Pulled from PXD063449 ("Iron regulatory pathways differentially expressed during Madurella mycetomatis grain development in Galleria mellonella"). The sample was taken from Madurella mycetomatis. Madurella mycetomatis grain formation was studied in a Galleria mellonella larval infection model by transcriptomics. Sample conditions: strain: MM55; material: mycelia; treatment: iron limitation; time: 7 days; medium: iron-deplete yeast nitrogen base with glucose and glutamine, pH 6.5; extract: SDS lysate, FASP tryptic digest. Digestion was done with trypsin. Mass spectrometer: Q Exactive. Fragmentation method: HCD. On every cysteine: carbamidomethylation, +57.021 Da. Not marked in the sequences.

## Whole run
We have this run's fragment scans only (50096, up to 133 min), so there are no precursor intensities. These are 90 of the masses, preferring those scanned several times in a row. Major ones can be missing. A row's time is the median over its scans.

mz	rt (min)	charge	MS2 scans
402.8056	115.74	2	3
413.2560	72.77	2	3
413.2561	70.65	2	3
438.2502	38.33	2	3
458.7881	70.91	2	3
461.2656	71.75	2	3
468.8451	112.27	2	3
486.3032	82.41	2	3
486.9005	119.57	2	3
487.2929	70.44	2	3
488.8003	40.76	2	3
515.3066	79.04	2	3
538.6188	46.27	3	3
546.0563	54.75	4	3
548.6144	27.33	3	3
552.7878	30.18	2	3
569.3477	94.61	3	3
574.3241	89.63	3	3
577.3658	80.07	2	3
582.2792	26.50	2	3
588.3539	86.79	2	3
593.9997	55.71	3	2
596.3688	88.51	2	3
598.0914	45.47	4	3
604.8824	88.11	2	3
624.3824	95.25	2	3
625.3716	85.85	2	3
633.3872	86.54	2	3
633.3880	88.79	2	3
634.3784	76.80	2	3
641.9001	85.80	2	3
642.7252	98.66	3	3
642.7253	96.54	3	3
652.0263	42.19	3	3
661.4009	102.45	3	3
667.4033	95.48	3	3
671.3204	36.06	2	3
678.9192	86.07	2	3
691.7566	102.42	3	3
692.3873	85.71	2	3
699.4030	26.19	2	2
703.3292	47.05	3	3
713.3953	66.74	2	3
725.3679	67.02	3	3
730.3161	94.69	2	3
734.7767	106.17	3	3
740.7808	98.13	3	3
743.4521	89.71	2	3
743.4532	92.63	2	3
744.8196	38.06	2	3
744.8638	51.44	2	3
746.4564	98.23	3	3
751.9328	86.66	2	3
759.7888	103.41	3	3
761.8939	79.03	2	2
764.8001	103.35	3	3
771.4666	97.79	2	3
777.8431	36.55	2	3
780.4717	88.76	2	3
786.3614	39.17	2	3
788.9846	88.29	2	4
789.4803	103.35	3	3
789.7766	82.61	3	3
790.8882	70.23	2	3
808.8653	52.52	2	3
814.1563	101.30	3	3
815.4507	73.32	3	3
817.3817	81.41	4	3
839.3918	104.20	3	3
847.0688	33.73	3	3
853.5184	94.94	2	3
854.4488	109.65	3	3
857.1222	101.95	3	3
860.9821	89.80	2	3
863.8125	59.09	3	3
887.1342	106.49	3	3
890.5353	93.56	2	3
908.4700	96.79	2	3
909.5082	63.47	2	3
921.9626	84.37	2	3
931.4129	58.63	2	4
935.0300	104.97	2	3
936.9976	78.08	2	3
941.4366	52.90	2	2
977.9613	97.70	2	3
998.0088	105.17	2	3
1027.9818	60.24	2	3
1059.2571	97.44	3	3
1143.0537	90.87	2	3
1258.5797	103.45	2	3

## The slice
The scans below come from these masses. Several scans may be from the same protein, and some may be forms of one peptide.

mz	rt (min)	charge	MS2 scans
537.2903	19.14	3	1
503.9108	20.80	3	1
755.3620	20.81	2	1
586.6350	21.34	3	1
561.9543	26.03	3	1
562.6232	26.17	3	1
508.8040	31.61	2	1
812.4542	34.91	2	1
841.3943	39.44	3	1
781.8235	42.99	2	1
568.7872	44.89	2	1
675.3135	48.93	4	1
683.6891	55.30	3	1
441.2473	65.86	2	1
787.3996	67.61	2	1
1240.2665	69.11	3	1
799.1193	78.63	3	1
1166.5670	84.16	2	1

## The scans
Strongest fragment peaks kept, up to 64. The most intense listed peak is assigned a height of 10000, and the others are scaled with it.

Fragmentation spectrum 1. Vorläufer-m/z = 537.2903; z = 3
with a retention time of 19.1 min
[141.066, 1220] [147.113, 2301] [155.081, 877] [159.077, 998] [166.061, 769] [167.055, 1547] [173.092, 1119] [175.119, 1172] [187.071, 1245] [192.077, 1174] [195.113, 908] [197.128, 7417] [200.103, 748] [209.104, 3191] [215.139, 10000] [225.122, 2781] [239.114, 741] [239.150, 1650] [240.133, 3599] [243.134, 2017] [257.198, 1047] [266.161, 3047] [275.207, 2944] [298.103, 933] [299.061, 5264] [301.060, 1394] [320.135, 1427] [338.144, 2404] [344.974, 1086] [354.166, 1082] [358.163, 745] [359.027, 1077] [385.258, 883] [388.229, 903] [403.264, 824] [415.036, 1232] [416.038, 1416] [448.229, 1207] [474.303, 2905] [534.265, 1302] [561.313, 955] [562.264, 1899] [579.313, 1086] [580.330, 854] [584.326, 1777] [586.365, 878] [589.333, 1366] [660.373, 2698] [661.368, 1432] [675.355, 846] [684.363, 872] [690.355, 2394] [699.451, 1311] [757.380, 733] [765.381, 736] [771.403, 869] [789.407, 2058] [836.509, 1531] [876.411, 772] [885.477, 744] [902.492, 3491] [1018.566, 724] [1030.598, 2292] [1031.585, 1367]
Suggested sequence: ELEAHKLEADAQKK
Confidence: 99%
Identified fragments: 147.113 (y1) | 275.207 (y2) | 403.264 (y3) | 474.303 (y4) | 589.333 (y5) | 660.373 (y6) | 789.407 (y7) | 902.492 (y8) | 1030.598 (y9) | 584.326 (y10(2+)) | 684.363 (y12(2+)) | 243.134 (b2) | 257.198 (y2-18) | 385.258 (y3-18) | 771.403 (y7-18) | 885.477 (y8-17) | 675.355 (y12-18(2+)) | 225.122 (b2-18) | 354.166 (b3-18) | 562.264 (b5-18) | 690.355 (b6-18) | 215.139 (a2) | 159.077 (int AD-28) | 187.071 (int AD) | 200.103 (int AQ) | 209.104 (int AH) | 266.161 (int HK) | 320.135 (int EAH-18) | 338.144 (int EAH)

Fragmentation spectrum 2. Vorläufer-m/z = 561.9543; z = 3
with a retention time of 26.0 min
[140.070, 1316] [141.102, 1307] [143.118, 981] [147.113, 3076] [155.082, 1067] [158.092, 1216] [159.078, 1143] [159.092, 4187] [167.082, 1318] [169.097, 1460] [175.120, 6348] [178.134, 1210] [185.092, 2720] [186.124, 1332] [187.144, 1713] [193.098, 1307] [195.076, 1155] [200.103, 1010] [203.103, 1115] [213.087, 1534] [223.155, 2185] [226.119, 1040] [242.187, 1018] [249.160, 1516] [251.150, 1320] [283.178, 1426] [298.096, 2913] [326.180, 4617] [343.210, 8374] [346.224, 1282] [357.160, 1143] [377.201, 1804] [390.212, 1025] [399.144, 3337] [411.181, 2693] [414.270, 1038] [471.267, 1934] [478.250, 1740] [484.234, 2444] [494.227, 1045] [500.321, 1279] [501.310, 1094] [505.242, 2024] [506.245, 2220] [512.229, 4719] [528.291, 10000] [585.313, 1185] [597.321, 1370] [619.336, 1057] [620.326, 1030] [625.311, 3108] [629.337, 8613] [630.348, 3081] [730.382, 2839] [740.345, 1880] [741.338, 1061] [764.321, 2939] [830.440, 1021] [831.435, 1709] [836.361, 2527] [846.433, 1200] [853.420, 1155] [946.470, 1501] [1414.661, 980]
Suggested sequence: ITCHILDTTTGQPAR
Confidence: 99%
Identified fragments: 175.120 (y1) | 343.210 (y3) | 471.267 (y4) | 528.291 (y5) | 629.337 (y6) | 730.382 (y7) | 831.435 (y8) | 946.470 (y9) | 512.229 (b4) | 625.311 (b5) | 853.420 (b7) | 158.092 (y1-17) | 326.180 (y3-17) | 357.160 (b3-18) | 494.227 (b4-18) | 187.144 (a2) | 484.234 (a4) | 597.321 (a5) | 141.102 (int PA-28) | 159.078 (int TG) | 169.097 (int PA) | 185.092 (int TT-18) | 203.103 (int TT) | 223.155 (int HI-28) | 226.119 (int QP) | 251.150 (int HI) | 298.096 (int CH) | 399.144 (int TCH) | 411.181 (int CHI)

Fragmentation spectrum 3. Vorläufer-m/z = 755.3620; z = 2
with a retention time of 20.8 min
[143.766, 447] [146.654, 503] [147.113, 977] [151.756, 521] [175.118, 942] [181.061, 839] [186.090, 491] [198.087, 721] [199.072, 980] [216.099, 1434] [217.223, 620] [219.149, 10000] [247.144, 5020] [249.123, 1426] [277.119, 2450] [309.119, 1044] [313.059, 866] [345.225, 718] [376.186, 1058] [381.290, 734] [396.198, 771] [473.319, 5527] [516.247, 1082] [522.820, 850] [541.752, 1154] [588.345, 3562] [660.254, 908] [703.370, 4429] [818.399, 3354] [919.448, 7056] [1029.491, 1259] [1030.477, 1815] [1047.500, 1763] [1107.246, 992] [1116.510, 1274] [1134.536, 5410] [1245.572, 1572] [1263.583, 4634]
Suggested sequence: VFESQTDDDGRIK
Confidence: 99%
Identified fragments: 147.113 (y1) | 473.319 (y4) | 588.345 (y5) | 703.370 (y6) | 818.399 (y7) | 919.448 (y8) | 1047.500 (y9) | 1134.536 (y10) | 1263.583 (y11) | 247.144 (b2) | 376.186 (b3) | 1029.491 (y9-18) | 1030.477 (y9-17) | 1245.572 (y11-18) | 219.149 (a2) | 198.087 (int SQ-18) | 216.099 (int SQ) | 249.123 (int FE-28) | 277.119 (int FE)

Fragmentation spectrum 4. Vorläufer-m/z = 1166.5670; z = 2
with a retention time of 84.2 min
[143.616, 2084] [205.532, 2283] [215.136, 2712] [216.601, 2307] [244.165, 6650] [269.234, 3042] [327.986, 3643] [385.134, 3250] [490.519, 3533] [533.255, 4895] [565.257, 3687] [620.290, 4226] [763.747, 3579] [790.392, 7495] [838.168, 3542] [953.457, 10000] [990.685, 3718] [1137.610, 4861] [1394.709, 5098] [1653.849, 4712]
Suggested sequence: DAYSELTSASGLAIYGLSSDSPK
Confidence: 90%
Identified fragments: 244.165 (y2) | 533.255 (y5) | 620.290 (y6) | 790.392 (y8) | 953.457 (y9) | 1394.709 (y14) | 1653.849 (y17)

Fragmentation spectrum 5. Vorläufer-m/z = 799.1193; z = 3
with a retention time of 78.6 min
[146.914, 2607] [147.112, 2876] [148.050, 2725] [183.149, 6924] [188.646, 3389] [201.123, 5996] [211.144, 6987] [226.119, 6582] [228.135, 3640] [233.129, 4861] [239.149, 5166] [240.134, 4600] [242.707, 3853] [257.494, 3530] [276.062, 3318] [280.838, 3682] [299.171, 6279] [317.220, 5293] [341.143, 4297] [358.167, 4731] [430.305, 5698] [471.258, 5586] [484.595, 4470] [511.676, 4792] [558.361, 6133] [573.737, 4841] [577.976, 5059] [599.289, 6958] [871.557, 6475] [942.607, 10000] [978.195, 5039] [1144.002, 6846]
Suggested sequence: QKLPYPLLCDPQASLIGAIGLK
Confidence: 90%
Identified fragments: 147.112 (y1) | 317.220 (y3) | 430.305 (y4) | 558.361 (y6) | 871.557 (y9) | 942.607 (y10) | 239.149 (b2-18) | 240.134 (b2-17) | 299.171 (int GAIG) | 471.258 (int LPYP) | 599.289 (int PLLCD)

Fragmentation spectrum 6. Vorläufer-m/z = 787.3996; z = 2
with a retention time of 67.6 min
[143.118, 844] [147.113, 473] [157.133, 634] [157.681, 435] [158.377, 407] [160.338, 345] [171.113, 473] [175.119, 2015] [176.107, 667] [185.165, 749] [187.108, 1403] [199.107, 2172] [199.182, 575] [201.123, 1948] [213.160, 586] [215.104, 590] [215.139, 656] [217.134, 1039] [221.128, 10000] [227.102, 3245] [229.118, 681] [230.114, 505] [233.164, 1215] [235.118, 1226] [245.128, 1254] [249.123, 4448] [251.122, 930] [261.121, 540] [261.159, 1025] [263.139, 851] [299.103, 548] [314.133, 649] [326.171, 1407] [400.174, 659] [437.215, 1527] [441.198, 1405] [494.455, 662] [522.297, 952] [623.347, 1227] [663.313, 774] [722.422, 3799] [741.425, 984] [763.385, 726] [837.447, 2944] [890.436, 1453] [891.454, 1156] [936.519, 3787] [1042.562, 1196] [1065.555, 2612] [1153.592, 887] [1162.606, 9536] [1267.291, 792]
Suggested sequence: TFYPEVDVTFTVR
Confidence: 99%
Identified fragments: 175.119 (y1) | 522.297 (y4) | 623.347 (y5) | 722.422 (y6) | 837.447 (y7) | 936.519 (y8) | 1065.555 (y9) | 1162.606 (y10) | 249.123 (b2) | 221.128 (a2) | 187.108 (int VD-28) | 199.107 (int PE-28) | 201.123 (int VT) | 215.104 (int VD) | 227.102 (int PE) | 229.118 (int EV) | 261.121 (int YP) | 326.171 (int PEV) | 441.198 (int PEVD)

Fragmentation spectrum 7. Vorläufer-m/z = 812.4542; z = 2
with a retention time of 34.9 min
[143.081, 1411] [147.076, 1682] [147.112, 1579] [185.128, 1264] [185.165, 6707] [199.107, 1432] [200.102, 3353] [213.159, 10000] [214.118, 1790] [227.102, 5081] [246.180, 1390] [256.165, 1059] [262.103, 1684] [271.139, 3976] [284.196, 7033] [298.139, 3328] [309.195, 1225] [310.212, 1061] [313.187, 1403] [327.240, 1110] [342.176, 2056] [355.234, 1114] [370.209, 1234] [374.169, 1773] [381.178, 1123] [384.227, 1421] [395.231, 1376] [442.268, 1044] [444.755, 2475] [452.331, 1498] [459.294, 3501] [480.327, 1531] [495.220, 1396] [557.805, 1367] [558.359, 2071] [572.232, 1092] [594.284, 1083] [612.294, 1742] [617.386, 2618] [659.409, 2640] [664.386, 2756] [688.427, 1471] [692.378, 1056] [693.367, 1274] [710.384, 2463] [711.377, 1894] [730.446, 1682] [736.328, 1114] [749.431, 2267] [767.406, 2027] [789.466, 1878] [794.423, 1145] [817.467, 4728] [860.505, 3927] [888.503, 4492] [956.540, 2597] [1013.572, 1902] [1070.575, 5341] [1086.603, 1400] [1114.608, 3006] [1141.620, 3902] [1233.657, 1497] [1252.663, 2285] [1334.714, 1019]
Suggested sequence: VLAAQAGGPEATVNVVK
Confidence: 99%
Identified fragments: 147.112 (y1) | 246.180 (y2) | 459.294 (y4) | 558.359 (y5) | 659.409 (y6) | 730.446 (y7) | 956.540 (y9) | 1013.572 (y10) | 1070.575 (y11) | 1141.620 (y12) | 213.159 (b2) | 284.196 (b3) | 355.234 (b4) | 327.240 (y3-18) | 442.268 (y4-17) | 1252.663 (y13-17) | 185.165 (a2) | 256.165 (int LAA) | 271.139 (int AAQ) | 298.139 (int PEA) | 313.187 (int VNV) | 342.176 (int AAQA) | 612.294 (int PEATVN)

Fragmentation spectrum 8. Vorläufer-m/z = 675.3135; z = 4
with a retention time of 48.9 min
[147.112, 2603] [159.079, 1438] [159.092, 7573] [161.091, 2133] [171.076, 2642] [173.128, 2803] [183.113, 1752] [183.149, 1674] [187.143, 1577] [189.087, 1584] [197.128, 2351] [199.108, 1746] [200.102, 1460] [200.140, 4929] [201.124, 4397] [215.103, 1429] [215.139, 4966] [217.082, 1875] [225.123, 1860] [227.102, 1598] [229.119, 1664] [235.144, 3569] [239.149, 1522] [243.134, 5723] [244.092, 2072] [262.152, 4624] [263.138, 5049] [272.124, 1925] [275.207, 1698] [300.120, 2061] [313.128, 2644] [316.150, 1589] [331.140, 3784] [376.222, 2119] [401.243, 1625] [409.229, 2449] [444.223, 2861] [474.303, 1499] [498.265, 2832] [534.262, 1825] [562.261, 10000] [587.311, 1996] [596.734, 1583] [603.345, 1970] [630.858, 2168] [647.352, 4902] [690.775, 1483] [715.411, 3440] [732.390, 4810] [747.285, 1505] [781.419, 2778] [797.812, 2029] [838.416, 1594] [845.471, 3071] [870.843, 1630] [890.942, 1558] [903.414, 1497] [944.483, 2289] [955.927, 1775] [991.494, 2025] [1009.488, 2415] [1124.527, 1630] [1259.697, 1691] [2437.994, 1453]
Suggested sequence: TSEADYKDMHDSMTQLIEEAQKK
Confidence: 90%
Identified fragments: 147.112 (y1) | 275.207 (y2) | 474.303 (y4) | 603.345 (y5) | 732.390 (y6) | 845.471 (y7) | 189.087 (b2) | 690.775 (b12(2+)) | 870.843 (b15(2+)) | 171.076 (b2-18) | 300.120 (b3-18) | 747.285 (b13-18(2+)) | 797.812 (b14-18(2+)) | 161.091 (a2)

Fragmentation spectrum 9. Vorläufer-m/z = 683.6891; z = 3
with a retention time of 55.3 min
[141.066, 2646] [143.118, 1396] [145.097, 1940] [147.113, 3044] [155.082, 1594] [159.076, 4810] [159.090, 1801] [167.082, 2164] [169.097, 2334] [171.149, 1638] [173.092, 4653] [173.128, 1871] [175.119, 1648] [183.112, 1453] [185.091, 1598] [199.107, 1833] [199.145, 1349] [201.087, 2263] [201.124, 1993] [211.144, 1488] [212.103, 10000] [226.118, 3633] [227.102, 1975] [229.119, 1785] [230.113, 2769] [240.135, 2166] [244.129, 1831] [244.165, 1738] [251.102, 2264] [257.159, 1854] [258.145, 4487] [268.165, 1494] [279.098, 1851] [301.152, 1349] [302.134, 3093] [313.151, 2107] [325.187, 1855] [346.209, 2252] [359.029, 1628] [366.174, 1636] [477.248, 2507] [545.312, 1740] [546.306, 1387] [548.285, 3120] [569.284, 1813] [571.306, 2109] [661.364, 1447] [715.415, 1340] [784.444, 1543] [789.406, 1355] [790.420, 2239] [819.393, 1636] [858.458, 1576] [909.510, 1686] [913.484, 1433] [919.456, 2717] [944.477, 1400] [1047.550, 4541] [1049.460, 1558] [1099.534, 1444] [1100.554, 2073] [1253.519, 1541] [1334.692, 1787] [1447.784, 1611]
Suggested sequence: ASAATAELSSIKEELAMAQK
Confidence: 99%
Identified fragments: 147.113 (y1) | 346.209 (y3) | 477.248 (y4) | 548.285 (y5) | 661.364 (y6) | 790.420 (y7) | 919.456 (y8) | 1047.550 (y9) | 1334.692 (y12) | 1447.784 (y13) | 159.076 (b2) | 230.113 (b3) | 301.152 (b4) | 257.159 (y2-18) | 258.145 (y2-17) | 141.066 (b2-18) | 212.103 (b3-18) | 226.118 (int AAT-18) | 244.129 (int AAT) | 302.134 (int TAE)

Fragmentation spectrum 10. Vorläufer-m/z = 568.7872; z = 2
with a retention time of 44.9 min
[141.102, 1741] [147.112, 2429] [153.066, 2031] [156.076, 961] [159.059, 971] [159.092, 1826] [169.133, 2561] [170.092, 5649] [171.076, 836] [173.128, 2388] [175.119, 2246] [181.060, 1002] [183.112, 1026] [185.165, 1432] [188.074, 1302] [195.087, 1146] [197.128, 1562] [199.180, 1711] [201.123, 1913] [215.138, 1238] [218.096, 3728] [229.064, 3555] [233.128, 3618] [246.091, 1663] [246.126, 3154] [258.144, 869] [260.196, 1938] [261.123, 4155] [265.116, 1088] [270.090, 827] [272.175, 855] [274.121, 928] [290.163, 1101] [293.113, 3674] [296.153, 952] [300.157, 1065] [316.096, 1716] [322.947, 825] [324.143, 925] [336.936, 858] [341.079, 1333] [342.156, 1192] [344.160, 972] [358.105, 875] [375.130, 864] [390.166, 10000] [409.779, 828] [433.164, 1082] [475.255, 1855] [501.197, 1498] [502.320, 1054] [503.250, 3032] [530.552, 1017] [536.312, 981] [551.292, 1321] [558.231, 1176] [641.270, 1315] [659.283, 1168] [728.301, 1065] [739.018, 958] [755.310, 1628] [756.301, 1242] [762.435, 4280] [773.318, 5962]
Suggested sequence: NMEPYEILK
Confidence: 70%
Also possible: something else (30%)
Identified fragments: 147.112 (y1) | 260.196 (y2) | 502.320 (y4) | 762.435 (y6) | 246.091 (b2) | 375.130 (b3) | 503.250 (y8-17(2+)) | 229.064 (b2-17) | 358.105 (b3-17) | 218.096 (a2)

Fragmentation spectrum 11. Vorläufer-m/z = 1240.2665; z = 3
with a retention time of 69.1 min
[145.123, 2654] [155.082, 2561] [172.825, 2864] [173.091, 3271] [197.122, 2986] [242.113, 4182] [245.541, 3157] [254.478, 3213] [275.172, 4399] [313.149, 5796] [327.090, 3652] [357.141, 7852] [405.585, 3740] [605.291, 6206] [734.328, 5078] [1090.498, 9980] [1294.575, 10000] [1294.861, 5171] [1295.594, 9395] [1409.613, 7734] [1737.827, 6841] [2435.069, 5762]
Suggested sequence: ATASAN[Deamidated]GSPSGDAAAAKPAVGDIITLDGFGGEIETNDGAK via the M+1 peak
Confidence: 55%
Also possible: ATASANGSPSGDAAAAKPAVGDIITLDGFGGEIETNDGAK via the M+2 peak (5%); something else (40%)
Identified fragments (first sequence): 275.172 (y3) | 605.291 (y6) | 734.328 (y7) | 1090.498 (y11) | 1294.575 (y13) | 1409.613 (y14) | 1737.827 (y37(2+)) | 173.091 (b2) | 155.082 (b2-18) | 313.149 (b4-18) | 242.113 (int GSP) | 357.141 (int N[Deamidated]GSP)

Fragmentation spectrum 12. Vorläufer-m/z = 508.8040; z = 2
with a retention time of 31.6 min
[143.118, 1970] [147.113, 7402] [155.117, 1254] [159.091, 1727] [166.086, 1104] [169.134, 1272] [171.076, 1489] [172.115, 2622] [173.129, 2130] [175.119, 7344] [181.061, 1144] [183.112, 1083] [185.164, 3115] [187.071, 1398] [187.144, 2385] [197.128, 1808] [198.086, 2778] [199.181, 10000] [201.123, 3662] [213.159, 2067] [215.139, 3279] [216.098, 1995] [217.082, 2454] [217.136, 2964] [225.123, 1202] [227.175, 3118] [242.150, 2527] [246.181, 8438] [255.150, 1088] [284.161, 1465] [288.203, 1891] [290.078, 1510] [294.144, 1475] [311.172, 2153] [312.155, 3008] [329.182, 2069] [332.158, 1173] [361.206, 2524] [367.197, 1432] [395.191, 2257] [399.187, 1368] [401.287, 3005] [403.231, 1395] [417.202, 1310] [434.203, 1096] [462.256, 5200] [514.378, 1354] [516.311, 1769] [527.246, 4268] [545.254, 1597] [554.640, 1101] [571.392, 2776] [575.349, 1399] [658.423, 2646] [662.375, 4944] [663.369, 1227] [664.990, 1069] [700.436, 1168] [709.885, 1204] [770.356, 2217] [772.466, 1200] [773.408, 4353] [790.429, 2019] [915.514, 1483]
Suggested sequence: ILQSITDVK
Confidence: 99%
Identified fragments: 147.113 (y1) | 246.181 (y2) | 361.206 (y3) | 462.256 (y4) | 662.375 (y6) | 790.429 (y7) | 227.175 (b2) | 773.408 (y7-17) | 199.181 (a2) | 311.172 (int LQS-18) | 329.182 (int LQS)

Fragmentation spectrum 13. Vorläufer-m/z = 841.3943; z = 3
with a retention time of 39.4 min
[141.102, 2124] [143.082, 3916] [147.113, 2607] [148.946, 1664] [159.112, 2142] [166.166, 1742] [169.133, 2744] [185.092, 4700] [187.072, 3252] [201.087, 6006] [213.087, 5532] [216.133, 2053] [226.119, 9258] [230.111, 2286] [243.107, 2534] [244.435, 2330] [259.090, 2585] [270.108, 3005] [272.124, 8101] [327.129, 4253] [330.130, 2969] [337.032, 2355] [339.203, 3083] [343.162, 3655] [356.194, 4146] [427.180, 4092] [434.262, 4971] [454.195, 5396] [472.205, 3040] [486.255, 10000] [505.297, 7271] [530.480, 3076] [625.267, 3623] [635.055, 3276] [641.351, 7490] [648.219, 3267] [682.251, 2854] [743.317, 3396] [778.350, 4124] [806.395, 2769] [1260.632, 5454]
Suggested sequence: AAEEAAAEGETTEPDNSSAAIASLSK via the M+2 peak
Confidence: 90%
Identified fragments: 147.113 (y1) | 434.262 (y4) | 505.297 (y5) | 1260.632 (y13) | 143.082 (b2) | 272.124 (b3) | 472.205 (b5) | 743.317 (b8) | 216.133 (y2-18) | 454.195 (b5-18) | 327.129 (int PDN) | 330.130 (int AEE) | 343.162 (int EAAA)

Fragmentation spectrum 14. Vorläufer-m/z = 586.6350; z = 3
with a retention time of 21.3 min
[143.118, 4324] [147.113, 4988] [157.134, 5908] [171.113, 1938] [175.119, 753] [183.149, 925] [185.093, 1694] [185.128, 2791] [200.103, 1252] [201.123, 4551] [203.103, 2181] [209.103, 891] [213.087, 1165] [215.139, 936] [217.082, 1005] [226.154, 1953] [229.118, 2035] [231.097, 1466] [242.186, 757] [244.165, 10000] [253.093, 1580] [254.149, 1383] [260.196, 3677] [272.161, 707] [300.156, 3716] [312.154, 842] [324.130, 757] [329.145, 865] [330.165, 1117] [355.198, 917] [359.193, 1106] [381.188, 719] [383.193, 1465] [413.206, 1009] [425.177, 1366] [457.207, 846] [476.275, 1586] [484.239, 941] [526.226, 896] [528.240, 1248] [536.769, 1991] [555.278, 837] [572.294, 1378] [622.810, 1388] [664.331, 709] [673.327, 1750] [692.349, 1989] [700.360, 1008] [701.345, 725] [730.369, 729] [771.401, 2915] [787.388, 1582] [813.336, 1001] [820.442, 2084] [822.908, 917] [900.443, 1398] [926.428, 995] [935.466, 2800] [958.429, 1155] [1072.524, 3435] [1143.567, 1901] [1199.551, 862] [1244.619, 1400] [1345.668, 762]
Suggested sequence: LADLTTAHDKSESELK
Confidence: 99%
Identified fragments: 147.113 (y1) | 260.196 (y2) | 476.275 (y4) | 692.349 (y6) | 820.442 (y7) | 935.466 (y8) | 1072.524 (y9) | 536.769 (y9(2+)) | 1143.567 (y10) | 572.294 (y10(2+)) | 1244.619 (y11) | 622.810 (y11(2+)) | 1345.668 (y12) | 673.327 (y12(2+)) | 787.388 (y14(2+)) | 822.908 (y15(2+)) | 185.128 (b2) | 300.156 (b3) | 242.186 (y2-18) | 664.331 (y12-18(2+)) | 157.134 (a2) | 272.161 (a3) | 185.093 (int TT-18) | 201.123 (int DL-28) | 203.103 (int TT) | 209.103 (int AH) | 215.139 (int LT) | 217.082 (int SE) | 229.118 (int DL) | 253.093 (int HD) | 312.154 (int DLT-18) | 324.130 (int AHD) | 330.165 (int DLT) | 381.188 (int HDK) | 425.177 (int TAHD)

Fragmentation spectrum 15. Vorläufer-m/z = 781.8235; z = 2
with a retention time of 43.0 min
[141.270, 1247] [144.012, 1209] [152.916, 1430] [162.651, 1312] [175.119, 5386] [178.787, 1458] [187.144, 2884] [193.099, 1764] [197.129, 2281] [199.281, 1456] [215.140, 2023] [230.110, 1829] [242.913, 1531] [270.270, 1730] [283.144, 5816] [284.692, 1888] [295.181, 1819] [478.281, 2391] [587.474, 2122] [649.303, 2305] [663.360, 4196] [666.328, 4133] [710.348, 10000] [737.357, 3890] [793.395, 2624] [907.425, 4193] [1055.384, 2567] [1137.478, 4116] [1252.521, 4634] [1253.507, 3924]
Suggested sequence: YFDDDDEGQGFVR
Confidence: 99%
Identified fragments: 175.119 (y1) | 478.281 (y4) | 663.360 (y6) | 907.425 (y8) | 1137.478 (y10) | 1252.521 (y11) | 283.144 (a2)

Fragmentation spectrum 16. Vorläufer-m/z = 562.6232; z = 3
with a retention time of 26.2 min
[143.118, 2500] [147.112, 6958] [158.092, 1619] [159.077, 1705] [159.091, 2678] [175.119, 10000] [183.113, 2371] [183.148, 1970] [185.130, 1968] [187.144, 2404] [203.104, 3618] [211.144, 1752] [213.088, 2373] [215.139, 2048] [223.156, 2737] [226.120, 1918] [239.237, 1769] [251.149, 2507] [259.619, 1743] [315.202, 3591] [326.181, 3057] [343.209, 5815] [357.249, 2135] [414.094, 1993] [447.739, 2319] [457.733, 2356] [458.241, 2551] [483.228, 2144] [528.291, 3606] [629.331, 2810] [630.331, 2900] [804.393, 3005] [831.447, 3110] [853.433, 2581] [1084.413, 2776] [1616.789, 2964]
Suggested sequence: ITCHILDTTTGQPAR via the M+2 peak
Confidence: 90%
Identified fragments: 175.119 (y1) | 343.209 (y3) | 528.291 (y5) | 629.331 (y6) | 831.447 (y8) | 215.139 (b2) | 853.433 (b7) | 158.092 (y1-17) | 326.181 (y3-17) | 187.144 (a2) | 630.331 (y6 M+1)

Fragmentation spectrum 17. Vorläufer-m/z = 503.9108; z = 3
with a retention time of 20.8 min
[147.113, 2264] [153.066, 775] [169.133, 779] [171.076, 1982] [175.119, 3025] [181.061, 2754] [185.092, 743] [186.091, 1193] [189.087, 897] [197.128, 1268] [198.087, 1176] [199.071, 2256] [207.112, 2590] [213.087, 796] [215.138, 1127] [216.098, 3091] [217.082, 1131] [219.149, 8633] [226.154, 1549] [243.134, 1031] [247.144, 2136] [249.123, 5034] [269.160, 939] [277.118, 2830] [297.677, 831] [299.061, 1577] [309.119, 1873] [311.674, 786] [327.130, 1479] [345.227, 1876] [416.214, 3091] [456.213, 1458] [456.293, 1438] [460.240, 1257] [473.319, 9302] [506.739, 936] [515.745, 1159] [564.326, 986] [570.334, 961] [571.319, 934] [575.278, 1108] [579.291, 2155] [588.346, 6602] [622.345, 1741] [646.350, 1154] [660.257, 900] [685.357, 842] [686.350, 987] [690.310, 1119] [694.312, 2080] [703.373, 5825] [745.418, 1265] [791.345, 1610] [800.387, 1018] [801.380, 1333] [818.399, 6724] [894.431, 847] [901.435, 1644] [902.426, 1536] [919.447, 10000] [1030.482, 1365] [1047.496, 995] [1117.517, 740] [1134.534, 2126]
The same neutral mass as scan 3, in a different charge state and at about the same time. Recurring here: scan 3's y1, y4, y5, y6, y7, y8, y9 and y10.
Suggested sequence: VFESQTDDDGRIK
Confidence: 99%
Identified fragments: 147.113 (y1) | 473.319 (y4) | 588.346 (y5) | 703.373 (y6) | 818.399 (y7) | 919.447 (y8) | 1047.496 (y9) | 1134.534 (y10) | 247.144 (b2) | 456.293 (y4-17) | 570.334 (y5-18) | 571.319 (y5-17) | 685.357 (y6-18) | 686.350 (y6-17) | 800.387 (y7-18) | 801.380 (y7-17) | 901.435 (y8-18) | 902.426 (y8-17) | 1030.482 (y9-17) | 515.745 (y9-17(2+)) | 1117.517 (y10-17) | 219.149 (a2) | 189.087 (int ES-28) | 198.087 (int SQ-18) | 199.071 (int ES-18) | 216.098 (int SQ) | 217.082 (int ES) | 249.123 (int FE-28) | 277.118 (int FE)

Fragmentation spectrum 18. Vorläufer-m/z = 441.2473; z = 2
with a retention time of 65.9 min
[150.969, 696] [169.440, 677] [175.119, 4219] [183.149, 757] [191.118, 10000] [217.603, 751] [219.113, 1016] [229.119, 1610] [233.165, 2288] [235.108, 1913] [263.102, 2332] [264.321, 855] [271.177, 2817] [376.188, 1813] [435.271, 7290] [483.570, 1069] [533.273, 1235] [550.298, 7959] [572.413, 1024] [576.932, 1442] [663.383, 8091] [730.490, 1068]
Suggested sequence: AFLDFLR
Confidence: 90%
Also possible: AFIDFLR (10%)
Identified fragments (first sequence): 175.119 (y1) | 435.271 (y3) | 550.298 (y4) | 663.383 (y5) | 219.113 (b2) | 271.177 (y2-17) | 533.273 (y4-17) | 191.118 (a2) | 229.119 (int LD) | 235.108 (int DF-28) | 263.102 (int DF) | 376.188 (int FLD)

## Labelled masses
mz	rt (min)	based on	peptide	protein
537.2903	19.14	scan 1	ELEAHKLEADAQKK	Uncharacterized protein (A0A175VU27)
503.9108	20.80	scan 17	VFESQTDDDGRIK	hydroxyisourate hydrolase (A0A175W1U3)
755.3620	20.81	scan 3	VFESQTDDDGRIK	hydroxyisourate hydrolase (A0A175W1U3)
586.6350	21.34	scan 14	LADLTTAHDKSESELK	Uncharacterized protein (A0A175VU27)
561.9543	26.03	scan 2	ITCHILDTTTGQPAR	hydroxyisourate hydrolase (A0A175W1U3)
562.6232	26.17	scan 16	ITCHILDTTTGQPAR via the M+2 peak	hydroxyisourate hydrolase (A0A175W1U3)
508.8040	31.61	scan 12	ILQSITDVK	Uncharacterized protein (A0A175VU27)
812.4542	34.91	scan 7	VLAAQAGGPEATVNVVK	thioredoxin-dependent peroxiredoxin (A0A175WFV0)
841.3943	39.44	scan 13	AAEEAAAEGETTEPDNSSAAIASLSK via the M+2 peak	Uncharacterized protein (A0A175VU27)
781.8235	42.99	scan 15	YFDDDDEGQGFVR	Ubiquitin carboxyl-terminal hydrolase 34 (A0A175VUA3)
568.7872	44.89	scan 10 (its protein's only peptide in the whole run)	NMEPYEILK (uncertain)	Large ribosomal subunit protein mL43 (A0A175VY26), if the peptide is right (rests on one peptide)
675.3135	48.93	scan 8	TSEADYKDMHDSMTQLIEEAQKK	Uncharacterized protein (A0A175VU27)
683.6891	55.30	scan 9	ASAATAELSSIKEELAMAQK	Uncharacterized protein (A0A175VU27)
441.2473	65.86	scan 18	AFLDFLR	Ubiquitin carboxyl-terminal hydrolase 34 (A0A175VUA3)
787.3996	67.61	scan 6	TFYPEVDVTFTVR	hydroxyisourate hydrolase (A0A175W1U3)
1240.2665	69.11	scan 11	ATASAN[Deamidated]GSPSGDAAAAKPAVGDIITLDGFGGEIETNDGAK via the M+1 peak (uncertain)	thioredoxin-dependent peroxiredoxin (A0A175WFV0), if the peptide is right
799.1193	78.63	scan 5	QKLPYPLLCDPQASLIGAIGLK	thioredoxin-dependent peroxiredoxin (A0A175WFV0)
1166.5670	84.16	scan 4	DAYSELTSASGLAIYGLSSDSPK	thioredoxin-dependent peroxiredoxin (A0A175WFV0)

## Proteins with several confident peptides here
- Scans 1, 8, 9, 12, 13 and 14: 6 peptides of Uncharacterized protein (MMYC01_209311, A0A175VU27). These scans cover residues 988-1003, 1009-1065, 1146-1171 and 1193-1201 of its 1205 residues.
- Scans 2, 3, 6, 16 and 17: 3 peptides of hydroxyisourate hydrolase (MMYC01_203174, A0A175W1U3). These scans cover residues 11-25, 71-83 and 134-146 of its 168 residues.
- Scans 4, 5 and 7: 3 peptides of thioredoxin-dependent peroxiredoxin (MMYC01_201124, A0A175WFV0). These scans cover residues 117-139, 148-169 and 188-204 of its 278 residues. Scan 11 may belong here too.
- Scans 15 and 18: 2 peptides of Ubiquitin carboxyl-terminal hydrolase 34 (MMYC01_208037, A0A175VUA3). These scans cover residues 2396-2402 and 2522-2534 of its 2574 residues.